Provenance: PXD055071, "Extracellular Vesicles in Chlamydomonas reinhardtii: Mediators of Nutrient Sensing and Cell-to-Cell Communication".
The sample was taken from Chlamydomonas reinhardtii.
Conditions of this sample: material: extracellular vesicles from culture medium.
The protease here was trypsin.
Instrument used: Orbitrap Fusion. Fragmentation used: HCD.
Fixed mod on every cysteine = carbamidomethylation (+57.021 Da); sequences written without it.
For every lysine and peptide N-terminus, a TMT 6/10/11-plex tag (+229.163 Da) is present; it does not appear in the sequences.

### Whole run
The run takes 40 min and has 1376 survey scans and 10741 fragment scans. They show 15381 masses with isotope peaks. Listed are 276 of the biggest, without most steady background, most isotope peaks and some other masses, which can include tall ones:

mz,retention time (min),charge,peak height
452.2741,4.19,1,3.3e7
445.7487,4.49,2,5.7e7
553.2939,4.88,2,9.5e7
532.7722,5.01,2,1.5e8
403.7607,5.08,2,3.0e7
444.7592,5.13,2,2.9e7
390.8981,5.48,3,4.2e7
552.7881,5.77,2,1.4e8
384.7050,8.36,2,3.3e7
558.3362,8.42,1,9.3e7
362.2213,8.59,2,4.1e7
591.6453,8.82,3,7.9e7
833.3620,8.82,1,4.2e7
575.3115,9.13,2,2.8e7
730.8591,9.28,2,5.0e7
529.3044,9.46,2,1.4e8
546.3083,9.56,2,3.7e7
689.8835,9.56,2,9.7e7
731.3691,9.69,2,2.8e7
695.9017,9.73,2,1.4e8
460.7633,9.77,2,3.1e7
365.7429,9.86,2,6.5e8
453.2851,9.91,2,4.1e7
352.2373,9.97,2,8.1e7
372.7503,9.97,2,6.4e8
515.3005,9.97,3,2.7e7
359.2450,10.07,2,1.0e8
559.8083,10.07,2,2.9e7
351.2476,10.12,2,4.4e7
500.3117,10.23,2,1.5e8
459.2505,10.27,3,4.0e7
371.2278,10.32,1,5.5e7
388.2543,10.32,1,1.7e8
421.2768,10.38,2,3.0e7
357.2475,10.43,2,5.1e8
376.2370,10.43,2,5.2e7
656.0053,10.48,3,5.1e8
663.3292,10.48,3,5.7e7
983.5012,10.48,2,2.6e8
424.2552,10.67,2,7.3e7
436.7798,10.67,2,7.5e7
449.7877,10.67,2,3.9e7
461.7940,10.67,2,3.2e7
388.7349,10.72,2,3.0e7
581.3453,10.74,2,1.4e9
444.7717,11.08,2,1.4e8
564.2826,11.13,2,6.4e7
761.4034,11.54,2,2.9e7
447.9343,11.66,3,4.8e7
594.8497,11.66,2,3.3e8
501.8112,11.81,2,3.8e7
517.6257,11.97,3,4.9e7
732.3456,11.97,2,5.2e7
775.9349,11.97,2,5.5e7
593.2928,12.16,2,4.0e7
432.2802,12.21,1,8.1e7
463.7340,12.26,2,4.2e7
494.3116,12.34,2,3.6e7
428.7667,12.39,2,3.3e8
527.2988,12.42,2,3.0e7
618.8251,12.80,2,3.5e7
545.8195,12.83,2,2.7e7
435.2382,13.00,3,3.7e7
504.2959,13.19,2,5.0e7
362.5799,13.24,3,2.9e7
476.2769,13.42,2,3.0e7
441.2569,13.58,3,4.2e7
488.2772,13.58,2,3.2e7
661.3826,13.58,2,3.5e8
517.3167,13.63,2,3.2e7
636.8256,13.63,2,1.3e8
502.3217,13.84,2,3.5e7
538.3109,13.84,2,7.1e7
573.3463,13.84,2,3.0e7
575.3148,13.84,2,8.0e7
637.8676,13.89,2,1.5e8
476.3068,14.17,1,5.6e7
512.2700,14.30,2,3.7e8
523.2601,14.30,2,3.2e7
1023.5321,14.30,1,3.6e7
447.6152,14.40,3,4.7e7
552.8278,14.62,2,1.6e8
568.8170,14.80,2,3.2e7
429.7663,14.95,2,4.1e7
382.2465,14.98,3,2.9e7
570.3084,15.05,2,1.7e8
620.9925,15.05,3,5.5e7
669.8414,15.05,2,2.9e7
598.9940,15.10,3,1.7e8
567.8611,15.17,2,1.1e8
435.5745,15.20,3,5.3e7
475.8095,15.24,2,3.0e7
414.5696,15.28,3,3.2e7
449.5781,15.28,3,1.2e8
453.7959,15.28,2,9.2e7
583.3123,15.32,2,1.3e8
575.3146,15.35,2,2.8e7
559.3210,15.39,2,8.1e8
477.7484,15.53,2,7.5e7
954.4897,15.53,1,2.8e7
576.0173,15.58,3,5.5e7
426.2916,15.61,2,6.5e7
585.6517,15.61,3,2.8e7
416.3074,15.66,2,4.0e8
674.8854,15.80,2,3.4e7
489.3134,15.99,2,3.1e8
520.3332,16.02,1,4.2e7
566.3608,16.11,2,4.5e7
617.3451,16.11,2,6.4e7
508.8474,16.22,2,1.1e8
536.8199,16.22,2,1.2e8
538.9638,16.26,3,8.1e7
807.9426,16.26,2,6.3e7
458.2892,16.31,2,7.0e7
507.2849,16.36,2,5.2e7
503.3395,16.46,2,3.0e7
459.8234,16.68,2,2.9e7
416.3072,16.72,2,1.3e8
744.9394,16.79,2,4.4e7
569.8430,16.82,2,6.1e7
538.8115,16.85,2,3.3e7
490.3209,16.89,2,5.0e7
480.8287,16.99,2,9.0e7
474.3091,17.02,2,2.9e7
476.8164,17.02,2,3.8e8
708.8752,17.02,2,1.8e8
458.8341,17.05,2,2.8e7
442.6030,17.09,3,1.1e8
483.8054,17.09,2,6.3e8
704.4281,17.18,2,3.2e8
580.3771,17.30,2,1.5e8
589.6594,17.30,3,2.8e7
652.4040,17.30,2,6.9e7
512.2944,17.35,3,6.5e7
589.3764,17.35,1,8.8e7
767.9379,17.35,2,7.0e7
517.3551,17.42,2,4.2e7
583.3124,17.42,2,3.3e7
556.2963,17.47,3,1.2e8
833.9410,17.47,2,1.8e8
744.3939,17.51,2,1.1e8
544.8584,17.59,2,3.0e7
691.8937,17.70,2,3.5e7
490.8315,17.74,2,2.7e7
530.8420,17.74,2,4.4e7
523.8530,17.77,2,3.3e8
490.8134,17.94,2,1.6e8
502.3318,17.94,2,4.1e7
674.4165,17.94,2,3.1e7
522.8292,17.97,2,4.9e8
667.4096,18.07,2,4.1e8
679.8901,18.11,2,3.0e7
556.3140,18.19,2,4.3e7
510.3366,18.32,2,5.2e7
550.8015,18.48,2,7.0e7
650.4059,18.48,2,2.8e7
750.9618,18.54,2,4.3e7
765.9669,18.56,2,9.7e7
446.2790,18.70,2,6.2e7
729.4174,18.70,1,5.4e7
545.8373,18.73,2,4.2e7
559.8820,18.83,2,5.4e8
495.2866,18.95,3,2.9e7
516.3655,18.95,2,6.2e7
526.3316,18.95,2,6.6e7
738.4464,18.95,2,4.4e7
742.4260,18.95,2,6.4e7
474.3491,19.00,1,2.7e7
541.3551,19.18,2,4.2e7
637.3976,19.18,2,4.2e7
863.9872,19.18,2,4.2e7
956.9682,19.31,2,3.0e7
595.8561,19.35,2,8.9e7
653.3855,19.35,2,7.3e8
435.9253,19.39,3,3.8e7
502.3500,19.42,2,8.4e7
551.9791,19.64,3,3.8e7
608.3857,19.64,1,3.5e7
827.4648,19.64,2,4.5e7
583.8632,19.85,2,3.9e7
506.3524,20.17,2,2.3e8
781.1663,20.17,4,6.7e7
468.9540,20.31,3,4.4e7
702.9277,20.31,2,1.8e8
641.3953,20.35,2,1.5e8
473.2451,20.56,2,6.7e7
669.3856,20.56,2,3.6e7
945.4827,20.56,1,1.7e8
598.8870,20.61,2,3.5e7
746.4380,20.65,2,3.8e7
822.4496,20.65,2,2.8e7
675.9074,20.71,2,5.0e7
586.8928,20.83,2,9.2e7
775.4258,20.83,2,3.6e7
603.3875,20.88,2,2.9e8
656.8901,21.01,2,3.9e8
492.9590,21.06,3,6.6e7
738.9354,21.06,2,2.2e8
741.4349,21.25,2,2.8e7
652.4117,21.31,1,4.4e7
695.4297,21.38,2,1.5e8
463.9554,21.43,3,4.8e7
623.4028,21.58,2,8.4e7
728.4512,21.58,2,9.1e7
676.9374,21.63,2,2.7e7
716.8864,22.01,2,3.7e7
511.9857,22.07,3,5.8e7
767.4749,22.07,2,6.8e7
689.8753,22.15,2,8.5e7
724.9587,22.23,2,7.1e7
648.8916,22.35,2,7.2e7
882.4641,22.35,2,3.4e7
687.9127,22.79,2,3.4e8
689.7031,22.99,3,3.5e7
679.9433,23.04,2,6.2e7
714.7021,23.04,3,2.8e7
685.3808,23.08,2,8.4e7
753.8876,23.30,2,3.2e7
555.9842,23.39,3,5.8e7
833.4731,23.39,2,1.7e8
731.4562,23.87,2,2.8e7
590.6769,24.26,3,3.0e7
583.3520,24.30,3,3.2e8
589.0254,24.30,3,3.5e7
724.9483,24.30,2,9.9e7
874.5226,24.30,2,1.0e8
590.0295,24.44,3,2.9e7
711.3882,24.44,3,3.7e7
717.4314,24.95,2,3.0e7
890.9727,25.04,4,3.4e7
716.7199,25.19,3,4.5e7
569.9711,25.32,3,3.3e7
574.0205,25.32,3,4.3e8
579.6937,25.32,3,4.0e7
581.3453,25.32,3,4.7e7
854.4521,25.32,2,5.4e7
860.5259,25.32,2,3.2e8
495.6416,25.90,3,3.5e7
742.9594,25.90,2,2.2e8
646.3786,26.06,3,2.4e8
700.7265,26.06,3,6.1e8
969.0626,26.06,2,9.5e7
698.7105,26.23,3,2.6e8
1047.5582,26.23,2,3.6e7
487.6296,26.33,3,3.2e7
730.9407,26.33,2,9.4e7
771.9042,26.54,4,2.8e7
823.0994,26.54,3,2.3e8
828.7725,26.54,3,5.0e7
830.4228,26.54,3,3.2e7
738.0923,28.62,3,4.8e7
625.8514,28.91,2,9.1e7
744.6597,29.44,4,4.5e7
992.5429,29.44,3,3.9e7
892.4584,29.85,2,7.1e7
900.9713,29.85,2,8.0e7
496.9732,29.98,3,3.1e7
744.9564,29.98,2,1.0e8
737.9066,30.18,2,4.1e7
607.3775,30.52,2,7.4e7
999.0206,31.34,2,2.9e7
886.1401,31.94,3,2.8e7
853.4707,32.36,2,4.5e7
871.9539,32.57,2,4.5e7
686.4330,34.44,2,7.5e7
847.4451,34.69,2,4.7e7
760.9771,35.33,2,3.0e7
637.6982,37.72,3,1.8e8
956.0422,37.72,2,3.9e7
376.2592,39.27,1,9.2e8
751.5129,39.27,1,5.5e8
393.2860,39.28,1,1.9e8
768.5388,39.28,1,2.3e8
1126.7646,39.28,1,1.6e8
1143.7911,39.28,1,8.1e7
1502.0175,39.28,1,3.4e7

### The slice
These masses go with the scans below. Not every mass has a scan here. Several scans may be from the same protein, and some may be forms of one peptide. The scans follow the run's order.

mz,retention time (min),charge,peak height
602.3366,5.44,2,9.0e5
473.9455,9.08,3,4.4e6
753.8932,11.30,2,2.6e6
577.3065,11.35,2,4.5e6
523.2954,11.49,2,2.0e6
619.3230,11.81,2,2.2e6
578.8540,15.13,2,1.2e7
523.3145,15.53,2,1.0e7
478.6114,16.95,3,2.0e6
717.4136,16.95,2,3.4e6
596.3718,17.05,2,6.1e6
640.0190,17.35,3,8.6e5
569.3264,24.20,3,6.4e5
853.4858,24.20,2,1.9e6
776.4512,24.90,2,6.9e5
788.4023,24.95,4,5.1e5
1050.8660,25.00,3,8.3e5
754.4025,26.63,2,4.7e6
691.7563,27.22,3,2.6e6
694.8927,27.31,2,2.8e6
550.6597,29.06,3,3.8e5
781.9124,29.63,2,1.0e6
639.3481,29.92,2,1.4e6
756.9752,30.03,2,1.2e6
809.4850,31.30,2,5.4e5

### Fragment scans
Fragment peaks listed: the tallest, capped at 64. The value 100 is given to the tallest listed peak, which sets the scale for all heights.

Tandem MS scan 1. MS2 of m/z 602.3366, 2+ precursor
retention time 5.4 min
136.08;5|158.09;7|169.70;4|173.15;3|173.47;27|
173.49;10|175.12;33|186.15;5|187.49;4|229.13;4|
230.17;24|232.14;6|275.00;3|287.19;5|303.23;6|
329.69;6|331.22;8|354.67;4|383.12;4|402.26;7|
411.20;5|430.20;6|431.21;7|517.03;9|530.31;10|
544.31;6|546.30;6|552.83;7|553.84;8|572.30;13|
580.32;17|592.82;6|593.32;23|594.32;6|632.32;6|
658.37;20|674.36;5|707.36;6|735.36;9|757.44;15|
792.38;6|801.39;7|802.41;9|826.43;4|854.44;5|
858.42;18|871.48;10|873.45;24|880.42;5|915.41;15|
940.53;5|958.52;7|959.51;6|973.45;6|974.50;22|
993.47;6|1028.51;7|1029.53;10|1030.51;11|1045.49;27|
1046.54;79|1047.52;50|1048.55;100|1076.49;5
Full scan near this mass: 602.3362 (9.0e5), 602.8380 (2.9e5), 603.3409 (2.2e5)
Suggested sequence: TAQQVNSAR
ID confidence: 99%
Source protein: Cytoplasmic dynein 2 heavy chain 1 (DHC1B, Q9SMH5)
Matched peaks: {"y1": 175.12, "cleaved tag": 230.17, "y8": 873.45, "precursor-H2O++": 593.32, "b4": 658.37, "b5": 757.44, "b6": 871.48, "b3": 530.31, "y7": 802.41, "b1": 331.22, "b7": 958.52, "b2": 402.26, "y1-NH3": 158.09, "a1": 303.23, "y5": 546.30, "y4-NH3": 430.20, "y6": 674.36, "b6-NH3": 854.44, "y2-NH3": 229.13}

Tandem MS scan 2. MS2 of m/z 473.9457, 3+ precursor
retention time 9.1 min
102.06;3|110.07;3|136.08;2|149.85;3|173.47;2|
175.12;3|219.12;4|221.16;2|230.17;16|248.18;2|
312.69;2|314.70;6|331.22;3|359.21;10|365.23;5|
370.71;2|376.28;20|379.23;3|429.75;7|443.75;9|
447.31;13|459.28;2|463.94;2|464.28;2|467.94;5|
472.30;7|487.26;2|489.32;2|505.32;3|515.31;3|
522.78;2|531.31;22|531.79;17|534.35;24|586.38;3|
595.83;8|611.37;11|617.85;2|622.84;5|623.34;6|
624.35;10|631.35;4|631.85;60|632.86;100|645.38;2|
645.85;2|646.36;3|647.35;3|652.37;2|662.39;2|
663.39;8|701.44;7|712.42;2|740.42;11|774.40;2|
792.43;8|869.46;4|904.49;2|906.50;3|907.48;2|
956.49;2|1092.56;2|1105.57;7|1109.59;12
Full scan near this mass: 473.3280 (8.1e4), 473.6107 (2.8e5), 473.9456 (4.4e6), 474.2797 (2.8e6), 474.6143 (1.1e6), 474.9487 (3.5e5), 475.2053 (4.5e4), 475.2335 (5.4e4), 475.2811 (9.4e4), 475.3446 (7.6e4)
Suggested sequence: ELREESAK
ID confidence: 99%
Source protein: Cytoplasmic dynein 2 heavy chain 1 (DHC1B, Q9SMH5)
Matched peaks: {"y3": 534.35, "y7++": 531.31, "y1": 376.28, "cleaved tag": 230.17, "y2": 447.31, "b3-NH3": 611.37, "b4-NH3": 740.42, "b1": 359.21, "b5++": 443.75, "y5": 792.43, "y4": 663.39, "b2": 472.30, "b3++": 314.70, "precursor-H2O+++": 467.94, "b5-NH3": 869.46, "b4++": 379.23, "a1": 331.22, "y4-NH3": 646.36, "imm. E": 102.06, "b7++": 522.78, "y4-H2O": 645.38, "b4-NH3++": 370.71, "b6++": 487.26, "b6-NH3": 956.49}

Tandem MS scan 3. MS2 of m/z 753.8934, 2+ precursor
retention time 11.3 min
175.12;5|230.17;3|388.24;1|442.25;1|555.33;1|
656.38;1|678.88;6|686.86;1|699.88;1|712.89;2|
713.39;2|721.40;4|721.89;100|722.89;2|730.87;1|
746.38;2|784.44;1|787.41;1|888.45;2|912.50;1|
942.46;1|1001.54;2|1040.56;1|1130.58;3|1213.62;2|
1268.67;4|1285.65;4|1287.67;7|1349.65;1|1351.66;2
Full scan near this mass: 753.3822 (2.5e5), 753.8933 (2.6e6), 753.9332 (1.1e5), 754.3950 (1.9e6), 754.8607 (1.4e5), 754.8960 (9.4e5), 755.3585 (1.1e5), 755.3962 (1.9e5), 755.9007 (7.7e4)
Suggested sequence: M[+15.9949]ELTQQQIDR
ID confidence: 90%
Source protein: Cytoplasmic dynein 2 heavy chain 1 (DHC1B, Q9SMH5)
Matched peaks: {"precursor-CH4SO++": 721.89, "y1": 175.12, "b9-CH4SO": 1268.67, "cleaved tag": 230.17, "y9": 1130.58, "y8": 1001.54, "y7": 888.45, "b5-CH4SO": 784.44, "b6-CH4SO": 912.50, "b7-CH4SO": 1040.56, "y6": 787.41, "b2-CH4SO": 442.25, "b4-CH4SO": 656.38, "b3-CH4SO": 555.33}

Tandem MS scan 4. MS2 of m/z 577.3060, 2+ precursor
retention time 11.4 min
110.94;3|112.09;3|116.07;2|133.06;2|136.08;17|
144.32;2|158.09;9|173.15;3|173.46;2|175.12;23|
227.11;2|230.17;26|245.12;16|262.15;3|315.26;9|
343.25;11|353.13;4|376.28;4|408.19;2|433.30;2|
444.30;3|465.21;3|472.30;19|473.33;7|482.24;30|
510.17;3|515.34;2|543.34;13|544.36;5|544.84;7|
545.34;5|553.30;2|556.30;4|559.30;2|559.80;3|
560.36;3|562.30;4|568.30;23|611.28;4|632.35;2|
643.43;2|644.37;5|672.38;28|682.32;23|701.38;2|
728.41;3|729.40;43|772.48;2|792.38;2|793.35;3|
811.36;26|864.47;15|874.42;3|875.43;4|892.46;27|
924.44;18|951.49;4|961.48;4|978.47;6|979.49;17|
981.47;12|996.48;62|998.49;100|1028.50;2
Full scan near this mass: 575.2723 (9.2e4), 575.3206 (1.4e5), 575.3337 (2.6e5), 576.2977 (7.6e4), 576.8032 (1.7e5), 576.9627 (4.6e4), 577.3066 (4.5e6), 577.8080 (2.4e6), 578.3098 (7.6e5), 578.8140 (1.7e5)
Suggested sequence: LEAEGYSR
ID confidence: 99%
Source protein: Cytoplasmic dynein 2 heavy chain 1 (DHC1B, Q9SMH5)
Matched peaks: {"b5": 729.40, "y4": 482.24, "b4": 672.38, "b6": 892.46, "y7": 811.36, "cleaved tag": 230.17, "precursor-H2O++": 568.30, "y1": 175.12, "y6": 682.32, "b2": 472.30, "b7": 979.49, "imm. Y": 136.08, "y2-NH3": 245.12, "a6": 864.47, "b3": 543.34, "b1": 343.25, "a1": 315.26, "y1-NH3": 158.09, "y5": 611.28, "a7": 951.49, "b7-H2O": 961.48, "imm. R-NH3": 112.09, "y7-H2O": 793.35, "y4-NH3": 465.21, "y2": 262.15, "a2": 444.30, "y3-NH3": 408.19, "a3": 515.34}

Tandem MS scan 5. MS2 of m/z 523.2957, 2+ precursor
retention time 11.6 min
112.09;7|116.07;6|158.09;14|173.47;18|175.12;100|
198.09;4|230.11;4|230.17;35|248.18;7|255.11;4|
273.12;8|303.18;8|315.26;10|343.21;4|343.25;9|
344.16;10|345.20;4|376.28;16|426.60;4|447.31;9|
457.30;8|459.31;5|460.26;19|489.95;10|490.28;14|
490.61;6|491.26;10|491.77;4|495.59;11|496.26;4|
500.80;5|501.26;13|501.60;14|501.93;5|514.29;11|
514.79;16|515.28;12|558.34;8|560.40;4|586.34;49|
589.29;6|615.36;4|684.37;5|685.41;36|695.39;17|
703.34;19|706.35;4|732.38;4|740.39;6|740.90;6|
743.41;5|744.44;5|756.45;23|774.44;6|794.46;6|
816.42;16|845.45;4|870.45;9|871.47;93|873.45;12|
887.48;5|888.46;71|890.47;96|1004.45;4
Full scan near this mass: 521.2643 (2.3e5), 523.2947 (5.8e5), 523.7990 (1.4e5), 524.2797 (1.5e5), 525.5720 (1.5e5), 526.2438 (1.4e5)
Suggested sequence: LNEVADR
ID confidence: 99%
Source protein: Cytoplasmic dynein 2 heavy chain 1 (DHC1B, Q9SMH5)
Matched peaks: {"y1": 175.12, "b6": 871.47, "b3": 586.34, "b4": 685.41, "cleaved tag": 230.17, "b5": 756.45, "y4": 460.26, "y6": 703.34, "precursor-NH3++": 514.79, "y1-NH3": 158.09, "precursor-H2O++": 514.29, "a1": 315.26, "y3-NH3": 344.16, "b1": 343.25, "a3": 558.34, "b2": 457.30, "y2-NH3": 273.12, "imm. R-NH3": 112.09, "y5": 589.29}

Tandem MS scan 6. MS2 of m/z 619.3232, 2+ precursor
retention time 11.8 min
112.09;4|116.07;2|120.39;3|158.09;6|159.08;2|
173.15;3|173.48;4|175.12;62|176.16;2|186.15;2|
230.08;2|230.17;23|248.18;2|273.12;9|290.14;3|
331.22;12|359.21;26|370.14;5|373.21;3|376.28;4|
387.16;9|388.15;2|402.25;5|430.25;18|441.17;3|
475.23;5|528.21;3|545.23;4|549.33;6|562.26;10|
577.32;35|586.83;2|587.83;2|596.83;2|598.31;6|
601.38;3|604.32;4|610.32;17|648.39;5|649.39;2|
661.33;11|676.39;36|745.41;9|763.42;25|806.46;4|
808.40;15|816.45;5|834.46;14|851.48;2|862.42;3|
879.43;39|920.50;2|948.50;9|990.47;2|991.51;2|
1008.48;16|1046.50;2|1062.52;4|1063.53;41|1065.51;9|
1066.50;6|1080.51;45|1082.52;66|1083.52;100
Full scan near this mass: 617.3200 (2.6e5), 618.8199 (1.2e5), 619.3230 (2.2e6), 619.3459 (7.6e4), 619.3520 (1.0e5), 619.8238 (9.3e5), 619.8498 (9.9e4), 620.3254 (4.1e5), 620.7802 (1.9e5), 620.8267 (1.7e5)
Suggested sequence: EAFVSANDR
ID confidence: 99%
Source protein: MIR domain-containing protein (CHLRE_16g665450v5, A0A2K3CTW4)
Matched peaks: {"y1": 175.12, "b8": 1063.53, "y8": 879.43, "b4": 676.39, "b3": 577.32, "b1": 359.21, "b5": 763.42, "cleaved tag": 230.17, "b2": 430.25, "precursor-H2O++": 610.32, "y7": 808.40, "b6": 834.46, "a1": 331.22, "y6": 661.33, "y5": 562.26, "b7": 948.50, "y2-NH3": 273.12, "y3-NH3": 387.16, "b5-H2O": 745.41, "a3": 549.33, "y1-NH3": 158.09, "b6-H2O": 816.45, "a4": 648.39, "y4": 475.23, "a2": 402.25, "imm. R-NH3": 112.09, "y5-NH3": 545.23, "a6": 806.46, "y2": 290.14, "b8-NH3": 1046.50, "internal SA": 159.08, "internal ND": 230.08}

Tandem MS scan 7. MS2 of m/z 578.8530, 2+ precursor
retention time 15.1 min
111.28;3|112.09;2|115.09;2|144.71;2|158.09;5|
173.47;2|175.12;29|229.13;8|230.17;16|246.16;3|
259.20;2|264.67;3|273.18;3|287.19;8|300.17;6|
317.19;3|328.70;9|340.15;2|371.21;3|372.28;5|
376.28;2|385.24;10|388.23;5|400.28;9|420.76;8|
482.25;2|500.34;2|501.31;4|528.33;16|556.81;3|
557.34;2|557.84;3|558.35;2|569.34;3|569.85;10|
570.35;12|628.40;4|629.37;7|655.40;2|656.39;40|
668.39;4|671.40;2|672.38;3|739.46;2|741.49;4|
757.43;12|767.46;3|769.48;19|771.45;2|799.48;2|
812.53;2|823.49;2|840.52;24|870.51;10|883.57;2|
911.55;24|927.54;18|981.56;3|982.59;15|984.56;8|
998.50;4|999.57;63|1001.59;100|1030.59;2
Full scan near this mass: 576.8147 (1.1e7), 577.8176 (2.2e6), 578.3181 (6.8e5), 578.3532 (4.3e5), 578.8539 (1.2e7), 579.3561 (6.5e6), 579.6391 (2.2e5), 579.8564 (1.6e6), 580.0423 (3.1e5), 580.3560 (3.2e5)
Suggested sequence: GLQQIAAAR
ID confidence: 99%
Source protein: Cytoplasmic dynein 2 heavy chain 1 (DHC1B, Q9SMH5)
Matched peaks: {"b4": 656.39, "y1": 175.12, "b7": 911.55, "b6": 840.52, "b5": 769.48, "cleaved tag": 230.17, "b3": 528.33, "b8": 982.59, "y7": 757.43, "precursor-NH3++": 570.35, "y8": 870.51, "precursor-H2O++": 569.85, "b2": 400.28, "y2-NH3": 229.13, "b1": 287.19, "y6": 629.37, "y3-NH3": 300.17, "y1-NH3": 158.09, "y4": 388.23, "a2": 372.28, "a5": 741.49, "a4": 628.40, "y5": 501.31, "y3": 317.19, "y2": 246.16, "y4-NH3": 371.21, "b6-NH3": 823.49, "imm. R-NH3": 112.09, "a3": 500.34, "a1": 259.20}

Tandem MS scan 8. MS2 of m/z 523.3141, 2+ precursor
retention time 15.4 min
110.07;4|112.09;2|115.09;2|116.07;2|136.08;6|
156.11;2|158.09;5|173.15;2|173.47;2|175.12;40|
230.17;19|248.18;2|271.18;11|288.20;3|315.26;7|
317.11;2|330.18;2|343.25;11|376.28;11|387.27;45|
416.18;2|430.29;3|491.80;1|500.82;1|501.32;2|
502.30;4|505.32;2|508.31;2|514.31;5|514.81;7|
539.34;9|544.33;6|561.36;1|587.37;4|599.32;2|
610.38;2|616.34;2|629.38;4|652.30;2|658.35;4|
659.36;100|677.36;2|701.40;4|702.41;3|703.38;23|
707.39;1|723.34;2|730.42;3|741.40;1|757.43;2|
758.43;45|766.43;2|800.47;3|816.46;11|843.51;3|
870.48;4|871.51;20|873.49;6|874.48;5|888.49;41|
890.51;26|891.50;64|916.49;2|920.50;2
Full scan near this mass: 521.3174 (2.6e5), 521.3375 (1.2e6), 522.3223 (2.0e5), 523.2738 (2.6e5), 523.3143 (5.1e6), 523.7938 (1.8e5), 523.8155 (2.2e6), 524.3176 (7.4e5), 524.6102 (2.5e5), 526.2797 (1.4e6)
Suggested sequence: ISNDVLR
ID confidence: 99%
Source protein: Large ribosomal subunit protein uL1 (RPL10A, Q9SW75)
Matched peaks: {"b4": 659.36, "y3": 387.27, "b5": 758.43, "y1": 175.12, "y6": 703.38, "b6": 871.51, "cleaved tag": 230.17, "b1": 343.25, "y2-NH3": 271.18, "a1": 315.26, "precursor-H2O++ M+1": 514.81, "b3": 544.33, "y1-NH3": 158.09, "precursor-H2O++": 514.31, "y4": 502.30, "y2": 288.20, "b2": 430.29, "a6": 843.51, "y5": 616.34, "internal SND": 317.11, "imm. R-NH3": 112.09, "y5-NH3": 599.32, "internal SNDV": 416.18, "b5-NH3": 741.40}

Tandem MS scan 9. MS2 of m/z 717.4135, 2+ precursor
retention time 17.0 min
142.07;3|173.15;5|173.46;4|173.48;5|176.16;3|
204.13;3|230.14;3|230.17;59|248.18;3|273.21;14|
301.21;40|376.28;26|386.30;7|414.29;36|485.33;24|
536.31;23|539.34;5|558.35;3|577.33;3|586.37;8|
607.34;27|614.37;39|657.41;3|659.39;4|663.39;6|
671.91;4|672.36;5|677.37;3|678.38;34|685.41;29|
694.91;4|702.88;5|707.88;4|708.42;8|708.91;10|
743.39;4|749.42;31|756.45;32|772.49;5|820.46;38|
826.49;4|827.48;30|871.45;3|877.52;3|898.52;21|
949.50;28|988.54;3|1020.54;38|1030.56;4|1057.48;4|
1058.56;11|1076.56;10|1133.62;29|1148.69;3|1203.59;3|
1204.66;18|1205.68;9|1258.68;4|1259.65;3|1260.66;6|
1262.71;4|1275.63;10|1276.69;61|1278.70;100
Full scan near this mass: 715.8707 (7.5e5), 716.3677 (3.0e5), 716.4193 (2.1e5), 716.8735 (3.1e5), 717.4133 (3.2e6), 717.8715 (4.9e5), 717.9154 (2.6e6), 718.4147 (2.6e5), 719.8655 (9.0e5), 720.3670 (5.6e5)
Suggested sequence: ALAEAAAACK
ID confidence: 99%
Source protein: Cytoplasmic dynein 2 heavy chain 1 (DHC1B, Q9SMH5)
Matched peaks: {"cleaved tag": 230.17, "b1": 301.21, "b4": 614.37, "y8": 1020.54, "y6": 820.46, "b2": 414.29, "y4": 678.38, "b6": 756.45, "y5": 749.42, "b7": 827.48, "y9": 1133.62, "b5": 685.41, "y7": 949.50, "y3": 607.34, "y1": 376.28, "b3": 485.33, "y2": 536.31, "b8": 898.52, "a1": 273.21, "b9": 1058.56, "precursor-NH3++": 708.91, "a4": 586.37, "a2": 386.30, "a9": 1030.56, "a5": 657.41}

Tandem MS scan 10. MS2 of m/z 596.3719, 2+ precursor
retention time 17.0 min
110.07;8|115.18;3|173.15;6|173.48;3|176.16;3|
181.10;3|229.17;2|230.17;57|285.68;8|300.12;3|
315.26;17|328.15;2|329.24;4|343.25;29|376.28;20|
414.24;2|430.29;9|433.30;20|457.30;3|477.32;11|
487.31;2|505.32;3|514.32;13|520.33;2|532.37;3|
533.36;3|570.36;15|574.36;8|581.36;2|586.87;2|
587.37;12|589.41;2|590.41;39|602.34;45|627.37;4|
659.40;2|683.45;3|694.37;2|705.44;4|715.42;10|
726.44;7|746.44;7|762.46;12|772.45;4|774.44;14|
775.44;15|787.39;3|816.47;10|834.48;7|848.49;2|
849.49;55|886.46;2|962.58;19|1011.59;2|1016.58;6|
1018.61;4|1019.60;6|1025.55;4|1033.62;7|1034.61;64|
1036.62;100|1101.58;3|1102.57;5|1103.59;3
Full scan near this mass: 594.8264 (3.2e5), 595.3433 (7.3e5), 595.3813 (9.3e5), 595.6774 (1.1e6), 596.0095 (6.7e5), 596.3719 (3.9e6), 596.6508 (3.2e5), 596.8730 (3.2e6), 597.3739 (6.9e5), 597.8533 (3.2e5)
Suggested sequence: ISGDLTK
ID confidence: 99%
Source protein: Cytoplasmic dynein 2 heavy chain 1 (DHC1B, Q9SMH5)
Matched peaks: {"cleaved tag": 230.17, "y6": 849.49, "b4": 602.34, "y3": 590.41, "b1": 343.25, "y1": 376.28, "a1": 315.26, "precursor-H2O++": 587.37, "y5": 762.46, "y2": 477.32, "b6": 816.47, "b5": 715.42, "b2": 430.29, "y4": 705.44, "b3": 487.31}

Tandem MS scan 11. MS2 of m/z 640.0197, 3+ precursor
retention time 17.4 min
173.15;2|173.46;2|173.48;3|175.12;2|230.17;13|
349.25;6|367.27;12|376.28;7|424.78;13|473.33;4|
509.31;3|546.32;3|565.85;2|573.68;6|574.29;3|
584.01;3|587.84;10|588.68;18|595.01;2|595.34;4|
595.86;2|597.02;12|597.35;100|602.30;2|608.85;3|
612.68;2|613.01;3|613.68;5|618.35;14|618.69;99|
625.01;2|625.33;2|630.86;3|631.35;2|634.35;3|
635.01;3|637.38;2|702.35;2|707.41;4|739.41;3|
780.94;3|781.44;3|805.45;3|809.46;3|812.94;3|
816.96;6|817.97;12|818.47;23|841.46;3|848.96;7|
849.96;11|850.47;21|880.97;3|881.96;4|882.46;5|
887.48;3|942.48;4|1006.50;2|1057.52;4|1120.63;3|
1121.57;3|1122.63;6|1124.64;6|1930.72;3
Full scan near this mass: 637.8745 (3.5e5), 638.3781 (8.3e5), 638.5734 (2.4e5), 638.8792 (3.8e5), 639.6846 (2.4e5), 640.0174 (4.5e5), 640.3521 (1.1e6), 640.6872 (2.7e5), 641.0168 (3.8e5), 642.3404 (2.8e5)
Suggested sequence: FGM[+15.9949]M[+15.9949]NLDDKK
ID confidence: 90%
Source protein: MIR domain-containing protein (CHLRE_16g665450v5, A0A2K3CTW4)
Matched peaks: {"precursor-CH4SO+++": 618.69, "cleaved tag": 230.17, "y3++": 424.78, "y2++": 367.27, "y1": 376.28, "a1": 349.25, "y6++": 595.86}

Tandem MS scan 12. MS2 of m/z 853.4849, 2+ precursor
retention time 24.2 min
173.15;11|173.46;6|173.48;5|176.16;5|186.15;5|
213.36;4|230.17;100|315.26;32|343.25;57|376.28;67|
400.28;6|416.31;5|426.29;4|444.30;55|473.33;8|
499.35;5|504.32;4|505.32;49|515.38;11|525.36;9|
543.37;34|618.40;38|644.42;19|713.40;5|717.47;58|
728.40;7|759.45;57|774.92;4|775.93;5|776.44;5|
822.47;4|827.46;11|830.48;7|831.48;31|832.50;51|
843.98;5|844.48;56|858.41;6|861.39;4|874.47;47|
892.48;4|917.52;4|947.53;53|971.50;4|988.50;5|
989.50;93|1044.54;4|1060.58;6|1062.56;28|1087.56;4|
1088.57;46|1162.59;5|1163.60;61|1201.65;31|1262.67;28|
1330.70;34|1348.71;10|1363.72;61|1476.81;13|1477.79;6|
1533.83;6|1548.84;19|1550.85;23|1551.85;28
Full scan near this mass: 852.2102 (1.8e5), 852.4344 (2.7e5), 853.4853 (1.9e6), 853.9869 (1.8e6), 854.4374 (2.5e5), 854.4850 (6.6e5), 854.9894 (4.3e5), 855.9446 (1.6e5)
Suggested sequence: LTVTDDDVIEK
ID confidence: 99%
Source protein: E1 ubiquitin-activating enzyme (CHLRE_09g386400v5, A8J1C1)
Matched peaks: {"cleaved tag": 230.17, "b7": 989.50, "y1": 376.28, "y8": 1163.60, "y10": 1363.72, "y4": 717.47, "b1": 343.25, "b5": 759.45, "precursor-H2O++": 844.48, "b2": 444.30, "y6": 947.53, "y5": 832.50, "y2": 505.32, "b6": 874.47, "b8": 1088.57, "y3": 618.40, "b10": 1330.70, "b3": 543.37, "a1": 315.26, "b9": 1201.65, "y9": 1262.67, "y7": 1062.56, "b4": 644.42, "a3": 515.38, "b3-H2O": 525.36, "a8": 1060.58, "a2": 416.31, "b2-H2O": 426.29, "y7-H2O": 1044.54, "b7-H2O": 971.50}

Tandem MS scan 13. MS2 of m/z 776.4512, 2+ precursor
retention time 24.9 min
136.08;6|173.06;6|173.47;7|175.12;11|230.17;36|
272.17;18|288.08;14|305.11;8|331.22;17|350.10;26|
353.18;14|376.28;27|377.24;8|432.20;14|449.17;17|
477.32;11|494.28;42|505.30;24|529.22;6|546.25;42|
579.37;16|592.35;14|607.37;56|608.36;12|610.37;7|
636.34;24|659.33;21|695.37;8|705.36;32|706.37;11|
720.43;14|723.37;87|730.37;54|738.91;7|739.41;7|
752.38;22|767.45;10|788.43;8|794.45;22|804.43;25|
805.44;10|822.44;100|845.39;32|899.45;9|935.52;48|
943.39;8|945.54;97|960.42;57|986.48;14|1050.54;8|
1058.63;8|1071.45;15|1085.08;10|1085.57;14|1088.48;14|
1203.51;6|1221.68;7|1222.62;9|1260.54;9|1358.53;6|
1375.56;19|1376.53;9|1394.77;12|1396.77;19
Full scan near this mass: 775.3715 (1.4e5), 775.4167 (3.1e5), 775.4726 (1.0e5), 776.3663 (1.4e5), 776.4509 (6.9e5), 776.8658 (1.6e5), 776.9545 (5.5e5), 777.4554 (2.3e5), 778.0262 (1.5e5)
Suggested sequence: TYIPQGWTK
ID confidence: 99%
Source protein: Cytoplasmic dynein 2 heavy chain 1 (DHC1B, Q9SMH5)
Matched peaks: {"y6": 945.54, "b3": 607.37, "b2": 494.28, "cleaved tag": 230.17, "y1": 376.28, "b1": 331.22, "a3": 579.37, "y4": 720.43, "y2": 477.32, "precursor-H2O++": 767.45, "y8": 1221.68, "imm. Y": 136.08}

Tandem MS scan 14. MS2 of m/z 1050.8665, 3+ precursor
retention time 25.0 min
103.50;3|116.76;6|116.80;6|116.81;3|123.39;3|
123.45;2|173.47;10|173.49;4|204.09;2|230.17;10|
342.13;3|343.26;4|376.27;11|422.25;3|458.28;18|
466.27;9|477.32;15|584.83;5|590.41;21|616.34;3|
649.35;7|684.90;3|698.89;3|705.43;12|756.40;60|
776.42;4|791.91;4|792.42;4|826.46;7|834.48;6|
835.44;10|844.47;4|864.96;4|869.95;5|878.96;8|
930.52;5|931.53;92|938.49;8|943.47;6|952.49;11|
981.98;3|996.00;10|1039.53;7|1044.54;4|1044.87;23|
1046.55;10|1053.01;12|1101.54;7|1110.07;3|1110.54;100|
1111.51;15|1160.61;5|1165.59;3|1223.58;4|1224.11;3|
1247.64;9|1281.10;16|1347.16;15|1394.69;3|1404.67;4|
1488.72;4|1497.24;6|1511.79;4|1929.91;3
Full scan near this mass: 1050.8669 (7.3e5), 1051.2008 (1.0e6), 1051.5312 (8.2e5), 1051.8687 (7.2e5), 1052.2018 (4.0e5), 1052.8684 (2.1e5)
Suggested sequence: LDGTARPVEEVDASSFSNDPEDLTK
ID confidence: 99%
Source protein: MIR domain-containing protein (CHLRE_16g665450v5, A0A2K3CTW4)
Matched peaks: {"b19++": 1110.54, "y6": 931.53, "b12++": 756.40, "precursor-H2O+++": 1044.87, "y3": 590.41, "b2": 458.28, "b22++": 1281.10, "y2": 477.32, "y23++": 1347.16, "b18++": 1053.01, "y4": 705.43, "y1": 376.27, "b16++": 952.49, "b17++": 996.00, "y7": 1046.55, "cleaved tag": 230.17, "b14++": 835.44, "y9": 1247.64, "y6++": 466.27, "b15++": 878.96, "b10++": 649.35, "b19-H2O++": 1101.54, "b6-NH3": 826.46, "b16-H2O++": 943.47, "y5": 834.48, "b15-H2O++": 869.95, "y8": 1160.61, "b9++": 584.83, "b13++ M+1": 792.42, "b12": 1511.79, "b13++": 791.91, "b21++": 1223.58, "y24++": 1404.67, "b1": 343.26, "b11++": 698.89, "internal DPE": 342.13, "b6++": 422.25, "y20-NH3++": 1224.11, "y10": 1394.69, "b4": 616.34}

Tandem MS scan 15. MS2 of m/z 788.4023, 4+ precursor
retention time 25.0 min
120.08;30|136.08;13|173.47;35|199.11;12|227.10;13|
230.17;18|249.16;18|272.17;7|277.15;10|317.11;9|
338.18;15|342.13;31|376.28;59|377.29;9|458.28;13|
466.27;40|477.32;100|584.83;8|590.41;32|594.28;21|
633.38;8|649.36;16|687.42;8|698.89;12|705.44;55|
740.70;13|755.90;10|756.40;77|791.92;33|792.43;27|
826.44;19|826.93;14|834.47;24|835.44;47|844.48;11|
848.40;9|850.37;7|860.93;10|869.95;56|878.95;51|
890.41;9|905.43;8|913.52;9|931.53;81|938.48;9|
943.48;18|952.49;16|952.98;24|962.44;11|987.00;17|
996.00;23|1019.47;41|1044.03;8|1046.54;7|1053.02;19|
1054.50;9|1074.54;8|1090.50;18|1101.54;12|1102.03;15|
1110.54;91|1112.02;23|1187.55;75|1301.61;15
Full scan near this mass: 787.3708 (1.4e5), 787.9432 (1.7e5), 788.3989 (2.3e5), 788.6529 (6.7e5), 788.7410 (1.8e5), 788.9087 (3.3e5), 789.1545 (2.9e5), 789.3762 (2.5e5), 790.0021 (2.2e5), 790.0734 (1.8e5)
The same neutral mass as scan 14, in a different charge state and at about the same time. Shared peaks include that scan's b19++, y1, y2, y3, y4, y5, y6 and y6++.
Suggested sequence: LDGTARPVEEVDASSFSNDPEDLTK
ID confidence: 99%
Source protein: MIR domain-containing protein (CHLRE_16g665450v5, A0A2K3CTW4)
Matched peaks: {"y2": 477.32, "b19++": 1110.54, "y6": 931.53, "b12++": 756.40, "y1": 376.28, "b15-H2O++": 869.95, "y4": 705.44, "b15++": 878.95, "b14++": 835.44, "y6++": 466.27, "b13++": 791.92, "y3": 590.41, "internal DPE": 342.13, "imm. F": 120.08, "y5": 834.47, "b17++": 996.00, "b18++": 1053.02, "b14-H2O++": 826.44, "cleaved tag": 230.17, "b16-H2O++": 943.48, "b17-H2O++": 987.00, "b16++": 952.49, "b10++": 649.36, "b19-NH3++": 1102.03, "b14-NH3++": 826.93, "b2": 458.28, "internal PE": 227.10, "b11++": 698.89, "b19-H2O++": 1101.54, "internal PE-CO": 199.11, "internal SND": 317.11, "y6-H2O": 913.52, "b18-H2O++": 1044.03, "b9++": 584.83, "y4-H2O": 687.42}

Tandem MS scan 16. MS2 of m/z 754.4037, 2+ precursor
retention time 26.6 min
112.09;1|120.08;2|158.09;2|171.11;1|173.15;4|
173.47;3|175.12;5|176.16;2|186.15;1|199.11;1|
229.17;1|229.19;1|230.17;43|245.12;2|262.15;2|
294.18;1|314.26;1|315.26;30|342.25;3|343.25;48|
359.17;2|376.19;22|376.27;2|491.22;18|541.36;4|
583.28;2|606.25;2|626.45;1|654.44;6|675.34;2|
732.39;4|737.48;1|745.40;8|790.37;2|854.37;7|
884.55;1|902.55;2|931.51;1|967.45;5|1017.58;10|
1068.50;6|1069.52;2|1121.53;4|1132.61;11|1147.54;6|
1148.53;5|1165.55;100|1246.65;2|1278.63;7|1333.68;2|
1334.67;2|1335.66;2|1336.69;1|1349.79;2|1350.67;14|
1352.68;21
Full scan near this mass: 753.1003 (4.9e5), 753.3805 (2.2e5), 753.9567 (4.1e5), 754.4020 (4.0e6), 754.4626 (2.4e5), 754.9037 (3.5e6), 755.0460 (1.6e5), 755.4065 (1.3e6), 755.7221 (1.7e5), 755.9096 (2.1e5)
Suggested sequence: LPTLTFDDNSR
ID confidence: 99%
Source protein: Cytoplasmic dynein 2 heavy chain 1 (DHC1B, Q9SMH5)
Matched peaks: {"y10": 1165.55, "b1": 343.25, "cleaved tag": 230.17, "a1": 315.26, "y3": 376.19, "y4": 491.22, "b8": 1132.61, "b7": 1017.58, "precursor-H2O++": 745.40, "y7": 854.37, "y10-H2O": 1147.54, "y9": 1068.50, "b4": 654.44, "y1": 175.12, "y8": 967.45, "y10-NH3": 1148.53, "b3": 541.36, "y3-NH3": 359.17, "b10 M+2": 1335.66, "y5": 606.25, "b10 M+1": 1334.67, "y2-NH3": 245.12, "y10++": 583.28, "b10": 1333.68, "y2": 262.15, "imm. F": 120.08, "y1-NH3": 158.09, "b9": 1246.65, "internal PTLTFD": 675.34, "b6": 902.55, "a4": 626.45, "b5-H2O": 737.48, "internal PT-CO": 171.11, "internal PT": 199.11, "imm. R-NH3": 112.09}

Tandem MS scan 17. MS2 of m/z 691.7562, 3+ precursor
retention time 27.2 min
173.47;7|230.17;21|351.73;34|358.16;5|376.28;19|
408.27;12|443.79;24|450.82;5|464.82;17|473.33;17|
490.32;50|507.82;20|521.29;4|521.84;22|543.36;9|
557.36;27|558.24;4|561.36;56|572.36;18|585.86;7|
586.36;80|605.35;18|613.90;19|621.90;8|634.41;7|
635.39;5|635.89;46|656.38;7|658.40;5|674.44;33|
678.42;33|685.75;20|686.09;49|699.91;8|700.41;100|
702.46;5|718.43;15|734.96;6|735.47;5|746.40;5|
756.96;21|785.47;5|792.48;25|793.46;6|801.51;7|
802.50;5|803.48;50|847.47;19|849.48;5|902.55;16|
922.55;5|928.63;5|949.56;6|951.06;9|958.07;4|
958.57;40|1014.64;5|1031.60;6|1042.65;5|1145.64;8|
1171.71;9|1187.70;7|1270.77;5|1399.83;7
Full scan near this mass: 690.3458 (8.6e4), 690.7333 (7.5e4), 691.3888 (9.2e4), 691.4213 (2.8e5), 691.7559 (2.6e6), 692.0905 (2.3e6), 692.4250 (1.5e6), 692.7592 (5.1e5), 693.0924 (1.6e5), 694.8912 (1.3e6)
Suggested sequence: KDILNEVEIANK
ID confidence: 99%
Source protein: Cytoplasmic dynein 2 heavy chain 1 (DHC1B, Q9SMH5)
Matched peaks: {"b8++": 700.41, "b6++": 586.36, "y3": 561.36, "y2": 490.32, "y5": 803.48, "precursor-NH3+++": 686.09, "b7++": 635.89, "b2++": 351.73, "y4": 674.44, "b10++": 792.48, "b5++": 521.84, "b9++": 756.96, "cleaved tag": 230.17, "precursor-H2O+++": 685.75, "y1": 376.28, "b4++": 464.82, "y6": 902.55, "b3++": 408.27, "b6": 1171.71, "y8": 1145.64, "b8": 1399.83, "y7": 1031.60, "b4": 928.63, "b2": 702.46, "y5-H2O": 785.47, "internal EVE": 358.16, "b7": 1270.77}

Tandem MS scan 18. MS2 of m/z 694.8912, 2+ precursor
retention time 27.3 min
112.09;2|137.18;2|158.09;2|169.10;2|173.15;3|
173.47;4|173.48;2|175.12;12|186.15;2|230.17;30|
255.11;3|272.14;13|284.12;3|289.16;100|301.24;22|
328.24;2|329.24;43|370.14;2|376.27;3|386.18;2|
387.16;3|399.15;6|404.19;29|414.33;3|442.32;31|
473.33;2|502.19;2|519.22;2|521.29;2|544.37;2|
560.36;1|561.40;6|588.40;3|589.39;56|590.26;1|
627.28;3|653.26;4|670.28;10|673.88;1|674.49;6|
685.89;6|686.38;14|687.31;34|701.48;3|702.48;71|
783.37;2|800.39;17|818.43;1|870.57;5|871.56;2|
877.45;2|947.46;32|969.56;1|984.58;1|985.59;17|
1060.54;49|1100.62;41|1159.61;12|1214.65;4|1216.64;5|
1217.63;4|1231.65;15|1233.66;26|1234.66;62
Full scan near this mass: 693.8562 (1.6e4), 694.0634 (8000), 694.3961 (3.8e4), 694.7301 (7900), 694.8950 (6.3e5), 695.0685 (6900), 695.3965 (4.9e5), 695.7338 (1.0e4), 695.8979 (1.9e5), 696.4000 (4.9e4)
Suggested sequence: VLFLPADDNR
ID confidence: 99%
Source protein: MIR domain-containing protein (CHLRE_16g665450v5, A0A2K3CTW4)
Matched peaks: {"y2": 289.16, "b4": 702.48, "b3": 589.39, "y9": 1060.54, "b1": 329.24, "b8": 1100.62, "y6": 687.31, "y8": 947.46, "b2": 442.32, "cleaved tag": 230.17, "y3": 404.19, "a1": 301.24, "b7": 985.59, "y7": 800.39, "precursor-NH3++": 686.38, "y2-NH3": 272.14, "y1": 175.12, "y6-NH3": 670.28, "a3": 561.40, "internal PADD": 399.15, "precursor-H2O++": 685.89, "b6": 870.57, "b9": 1214.65, "internal PAD": 284.12, "a2": 414.33, "y3-NH3": 387.16, "y4": 519.22, "y4-NH3": 502.19, "y1-NH3": 158.09, "y3-H2O": 386.18, "y7-NH3": 783.37, "internal PA": 169.10, "imm. R-NH3": 112.09, "y5": 590.26}

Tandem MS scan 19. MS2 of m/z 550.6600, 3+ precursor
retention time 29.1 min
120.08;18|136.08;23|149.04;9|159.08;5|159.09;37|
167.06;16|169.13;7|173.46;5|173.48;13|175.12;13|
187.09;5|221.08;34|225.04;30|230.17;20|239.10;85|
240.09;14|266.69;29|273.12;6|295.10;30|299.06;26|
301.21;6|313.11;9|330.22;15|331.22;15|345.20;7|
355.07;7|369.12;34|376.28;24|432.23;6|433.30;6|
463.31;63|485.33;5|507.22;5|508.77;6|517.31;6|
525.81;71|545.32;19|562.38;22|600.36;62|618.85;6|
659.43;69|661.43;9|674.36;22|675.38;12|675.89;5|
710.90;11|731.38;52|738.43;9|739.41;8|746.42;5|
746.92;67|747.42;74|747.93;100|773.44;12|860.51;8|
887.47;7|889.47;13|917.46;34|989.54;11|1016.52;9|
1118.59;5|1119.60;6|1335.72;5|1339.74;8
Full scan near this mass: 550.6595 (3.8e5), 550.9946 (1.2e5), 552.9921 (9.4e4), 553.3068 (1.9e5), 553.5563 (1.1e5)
Suggested sequence: ALADFLEEKR
ID confidence: 99%
Source protein: Cytoplasmic dynein 2 heavy chain 1 (DHC1B, Q9SMH5)
Matched peaks: {"b5": 747.42, "y6++": 525.81, "b4": 600.36, "y2++": 266.69, "cleaved tag": 230.17, "imm. F": 120.08, "y3++": 331.22, "y1": 175.12, "y4-NH3": 773.44, "y9++": 675.38, "b7": 989.54, "b9++": 738.43, "y3": 661.43, "b6": 860.51, "b1": 301.21, "b8 M+1": 1119.60, "y8++": 618.85, "b3": 485.33, "b8": 1118.59}

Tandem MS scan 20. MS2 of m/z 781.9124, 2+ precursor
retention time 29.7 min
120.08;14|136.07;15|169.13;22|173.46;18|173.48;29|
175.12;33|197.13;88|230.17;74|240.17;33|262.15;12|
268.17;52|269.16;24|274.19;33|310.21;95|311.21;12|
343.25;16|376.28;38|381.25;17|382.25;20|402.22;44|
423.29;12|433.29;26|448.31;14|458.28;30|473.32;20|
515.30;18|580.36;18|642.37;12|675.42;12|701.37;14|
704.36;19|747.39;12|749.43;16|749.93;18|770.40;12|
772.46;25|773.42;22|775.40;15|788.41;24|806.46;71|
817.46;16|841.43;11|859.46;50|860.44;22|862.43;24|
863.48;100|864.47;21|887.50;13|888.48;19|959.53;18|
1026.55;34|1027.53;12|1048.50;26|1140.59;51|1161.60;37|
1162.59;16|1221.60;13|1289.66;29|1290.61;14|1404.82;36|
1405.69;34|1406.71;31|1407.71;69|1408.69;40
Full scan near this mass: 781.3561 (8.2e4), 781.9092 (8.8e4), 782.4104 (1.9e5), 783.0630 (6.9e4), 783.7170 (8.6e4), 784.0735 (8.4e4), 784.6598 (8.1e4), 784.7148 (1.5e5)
Suggested sequence: GDLWSAPFGEVR
ID confidence: 99%
Source protein: Cytoplasmic dynein 2 heavy chain 1 (DHC1B, Q9SMH5)
Matched peaks: {"cleaved tag": 230.17, "b6": 859.46, "b2": 402.22, "y10": 1161.60, "y1": 175.12, "y2": 274.19, "b10": 1289.66, "y9": 1048.50, "b5": 788.41, "y8": 862.43, "y6": 704.36, "b3": 515.30, "y7": 775.40, "b4": 701.37, "imm. F": 120.08, "b5-H2O": 770.40, "b6-H2O": 841.43}

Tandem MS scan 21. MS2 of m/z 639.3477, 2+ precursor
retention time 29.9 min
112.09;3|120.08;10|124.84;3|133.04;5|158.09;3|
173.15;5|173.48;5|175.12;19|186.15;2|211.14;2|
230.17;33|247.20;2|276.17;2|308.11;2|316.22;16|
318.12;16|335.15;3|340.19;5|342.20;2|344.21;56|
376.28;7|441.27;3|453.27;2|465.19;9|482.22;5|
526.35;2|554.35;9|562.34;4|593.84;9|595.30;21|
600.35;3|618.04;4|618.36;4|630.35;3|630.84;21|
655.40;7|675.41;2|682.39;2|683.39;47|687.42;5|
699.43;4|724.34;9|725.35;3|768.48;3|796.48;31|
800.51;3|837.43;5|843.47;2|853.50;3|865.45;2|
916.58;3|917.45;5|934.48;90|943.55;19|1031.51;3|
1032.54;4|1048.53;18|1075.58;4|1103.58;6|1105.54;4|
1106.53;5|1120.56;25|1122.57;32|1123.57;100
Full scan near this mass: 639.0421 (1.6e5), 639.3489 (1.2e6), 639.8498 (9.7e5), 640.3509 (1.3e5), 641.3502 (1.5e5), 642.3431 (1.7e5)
Suggested sequence: NPLEIFCR
ID confidence: 99%
Source protein: MIR domain-containing protein (CHLRE_16g665450v5, A0A2K3CTW4)
Matched peaks: {"y7": 934.48, "b1": 344.21, "b4": 683.39, "cleaved tag": 230.17, "b5": 796.48, "precursor-NH3++": 630.84, "y4": 595.30, "y1": 175.12, "b6": 943.55, "a1": 316.22, "y2-NH3": 318.12, "imm. F": 120.08, "y3-NH3": 465.19, "b3": 554.35, "a4": 655.40, "b7": 1103.58, "y6": 837.43, "y7-NH3": 917.45, "y3": 482.22, "imm. C(cam)": 133.04, "internal PLE": 340.19, "a7": 1075.58, "a5": 768.48, "imm. R-NH3": 112.09, "b2": 441.27, "precursor-H2O++": 630.35, "y1-NH3": 158.09, "y2": 335.15, "a3": 526.35, "internal FC": 308.11, "internal PLEI": 453.27, "internal PL": 211.14}

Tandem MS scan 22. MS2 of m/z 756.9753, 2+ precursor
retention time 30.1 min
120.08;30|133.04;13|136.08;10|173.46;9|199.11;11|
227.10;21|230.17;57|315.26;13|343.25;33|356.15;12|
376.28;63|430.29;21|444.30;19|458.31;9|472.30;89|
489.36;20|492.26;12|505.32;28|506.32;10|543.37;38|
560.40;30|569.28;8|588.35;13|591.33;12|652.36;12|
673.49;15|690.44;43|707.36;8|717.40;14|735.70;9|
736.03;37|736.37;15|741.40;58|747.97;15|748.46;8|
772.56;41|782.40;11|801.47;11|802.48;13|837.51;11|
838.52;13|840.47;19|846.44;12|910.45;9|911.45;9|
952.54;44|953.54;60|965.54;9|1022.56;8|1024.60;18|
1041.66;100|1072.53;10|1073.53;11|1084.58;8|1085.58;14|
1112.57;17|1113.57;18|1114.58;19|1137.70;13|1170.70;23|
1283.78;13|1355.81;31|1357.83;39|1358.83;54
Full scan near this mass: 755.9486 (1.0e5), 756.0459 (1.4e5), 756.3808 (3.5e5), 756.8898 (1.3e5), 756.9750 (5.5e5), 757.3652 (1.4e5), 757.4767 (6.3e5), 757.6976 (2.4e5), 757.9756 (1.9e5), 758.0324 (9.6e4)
Suggested sequence: LEPGDVIALK
ID confidence: 99%
Source protein: MIR domain-containing protein (CHLRE_16g665450v5, A0A2K3CTW4)
Matched peaks: {"y8": 1041.66, "b2": 472.30, "y1": 376.28, "b7": 953.54, "b5": 741.40, "cleaved tag": 230.17, "y5": 772.56, "y3-NH3": 543.37, "b1": 343.25, "y3": 560.40, "y9": 1170.70, "internal EP": 227.10, "y2": 489.36, "b6": 840.47, "a2": 444.30, "b8": 1024.60, "y4": 673.49, "precursor-H2O++": 747.97, "a1": 315.26, "internal EP-CO": 199.11, "precursor-NH3++": 748.46}

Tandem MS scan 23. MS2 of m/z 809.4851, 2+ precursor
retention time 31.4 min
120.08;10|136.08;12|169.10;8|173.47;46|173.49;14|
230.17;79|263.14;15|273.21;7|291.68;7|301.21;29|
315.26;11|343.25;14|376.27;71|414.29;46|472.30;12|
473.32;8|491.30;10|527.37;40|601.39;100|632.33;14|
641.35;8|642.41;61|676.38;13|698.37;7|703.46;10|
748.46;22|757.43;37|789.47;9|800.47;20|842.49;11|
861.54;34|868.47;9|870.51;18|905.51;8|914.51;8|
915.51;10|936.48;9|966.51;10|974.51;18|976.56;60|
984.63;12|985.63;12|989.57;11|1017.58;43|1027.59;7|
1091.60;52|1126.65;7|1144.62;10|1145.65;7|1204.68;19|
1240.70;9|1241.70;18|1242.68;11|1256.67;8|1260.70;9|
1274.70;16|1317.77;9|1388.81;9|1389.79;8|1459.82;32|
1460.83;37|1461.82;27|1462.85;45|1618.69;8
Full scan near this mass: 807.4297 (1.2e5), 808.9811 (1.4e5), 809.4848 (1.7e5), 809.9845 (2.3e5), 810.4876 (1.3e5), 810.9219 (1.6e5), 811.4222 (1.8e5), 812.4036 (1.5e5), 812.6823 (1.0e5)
Suggested sequence: ALIN[+0.9840]DLFPGAK
ID confidence: 99%
Source protein: Cytoplasmic dynein 2 heavy chain 1 (DHC1B, Q9SMH5)
Matched peaks: {"y4": 601.39, "cleaved tag": 230.17, "y1": 376.27, "b4": 642.41, "y7": 976.56, "y8": 1091.60, "b2": 414.29, "b7": 1017.58, "b3": 527.37, "b5": 757.43, "y6": 861.54, "b1": 301.21, "y5": 748.46, "precursor-H2O++": 800.47, "y9": 1204.68, "b6": 870.51, "b10": 1242.68, "imm. F": 120.08, "y10": 1317.77, "a1": 273.21}

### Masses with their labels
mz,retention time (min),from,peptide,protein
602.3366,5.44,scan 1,TAQQVNSAR,DHC1B
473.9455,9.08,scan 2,ELREESAK,DHC1B
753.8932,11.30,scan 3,M[+15.9949]ELTQQQIDR,DHC1B
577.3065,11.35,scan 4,LEAEGYSR,DHC1B
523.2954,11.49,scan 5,LNEVADR,DHC1B
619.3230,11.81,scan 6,EAFVSANDR,MIR domain-containing protein (A0A2K3CTW4)
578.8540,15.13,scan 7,GLQQIAAAR,DHC1B
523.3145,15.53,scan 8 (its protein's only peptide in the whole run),ISNDVLR,RPL10A (rests on one peptide)
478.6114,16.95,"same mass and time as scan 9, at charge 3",ALAEAAAACK,DHC1B
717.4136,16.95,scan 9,ALAEAAAACK,DHC1B
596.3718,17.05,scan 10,ISGDLTK,DHC1B
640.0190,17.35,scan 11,FGM[+15.9949]M[+15.9949]NLDDKK,MIR domain-containing protein (A0A2K3CTW4)
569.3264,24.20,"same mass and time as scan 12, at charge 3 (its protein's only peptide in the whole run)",LTVTDDDVIEK,E1 ubiquitin-activating enzyme (A8J1C1) (rests on one peptide)
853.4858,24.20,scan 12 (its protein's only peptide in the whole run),LTVTDDDVIEK,E1 ubiquitin-activating enzyme (A8J1C1) (rests on one peptide)
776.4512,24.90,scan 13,TYIPQGWTK,DHC1B
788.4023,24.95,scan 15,LDGTARPVEEVDASSFSNDPEDLTK,MIR domain-containing protein (A0A2K3CTW4)
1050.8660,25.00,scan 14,LDGTARPVEEVDASSFSNDPEDLTK,MIR domain-containing protein (A0A2K3CTW4)
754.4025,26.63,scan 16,LPTLTFDDNSR,DHC1B
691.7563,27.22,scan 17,KDILNEVEIANK,DHC1B
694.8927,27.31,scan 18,VLFLPADDNR,MIR domain-containing protein (A0A2K3CTW4)
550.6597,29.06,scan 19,ALADFLEEKR,DHC1B
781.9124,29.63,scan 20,GDLWSAPFGEVR,DHC1B
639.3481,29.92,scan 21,NPLEIFCR,MIR domain-containing protein (A0A2K3CTW4)
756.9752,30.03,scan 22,LEPGDVIALK,MIR domain-containing protein (A0A2K3CTW4)
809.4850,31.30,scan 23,ALIN[+0.9840]DLFPGAK,DHC1B

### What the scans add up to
- Scans 1, 2, 3, 4, 5, 7, 9, 10, 13, 16, 17, 19, 20 and 23: 14 peptides of Cytoplasmic dynein 2 heavy chain 1 (DHC1B, Q9SMH5). These scans cover residues 295-306, 653-664, 731-737, 785-792, 1148-1155, 1477-1486, 1962-1972, 1975-1985, 1997-2016, 2614-2620, 2842-2850, 3891-3899 and 4016-4024 of its 4334 residues.
- Scans 6, 11, 14, 15, 18, 21 and 22: 6 peptides of MIR domain-containing protein (CHLRE_16g665450v5, A0A2K3CTW4). These scans cover residues 29-37, 218-227, 816-823, 846-870, 1091-1100 and 1585-1594 of its 3210 residues.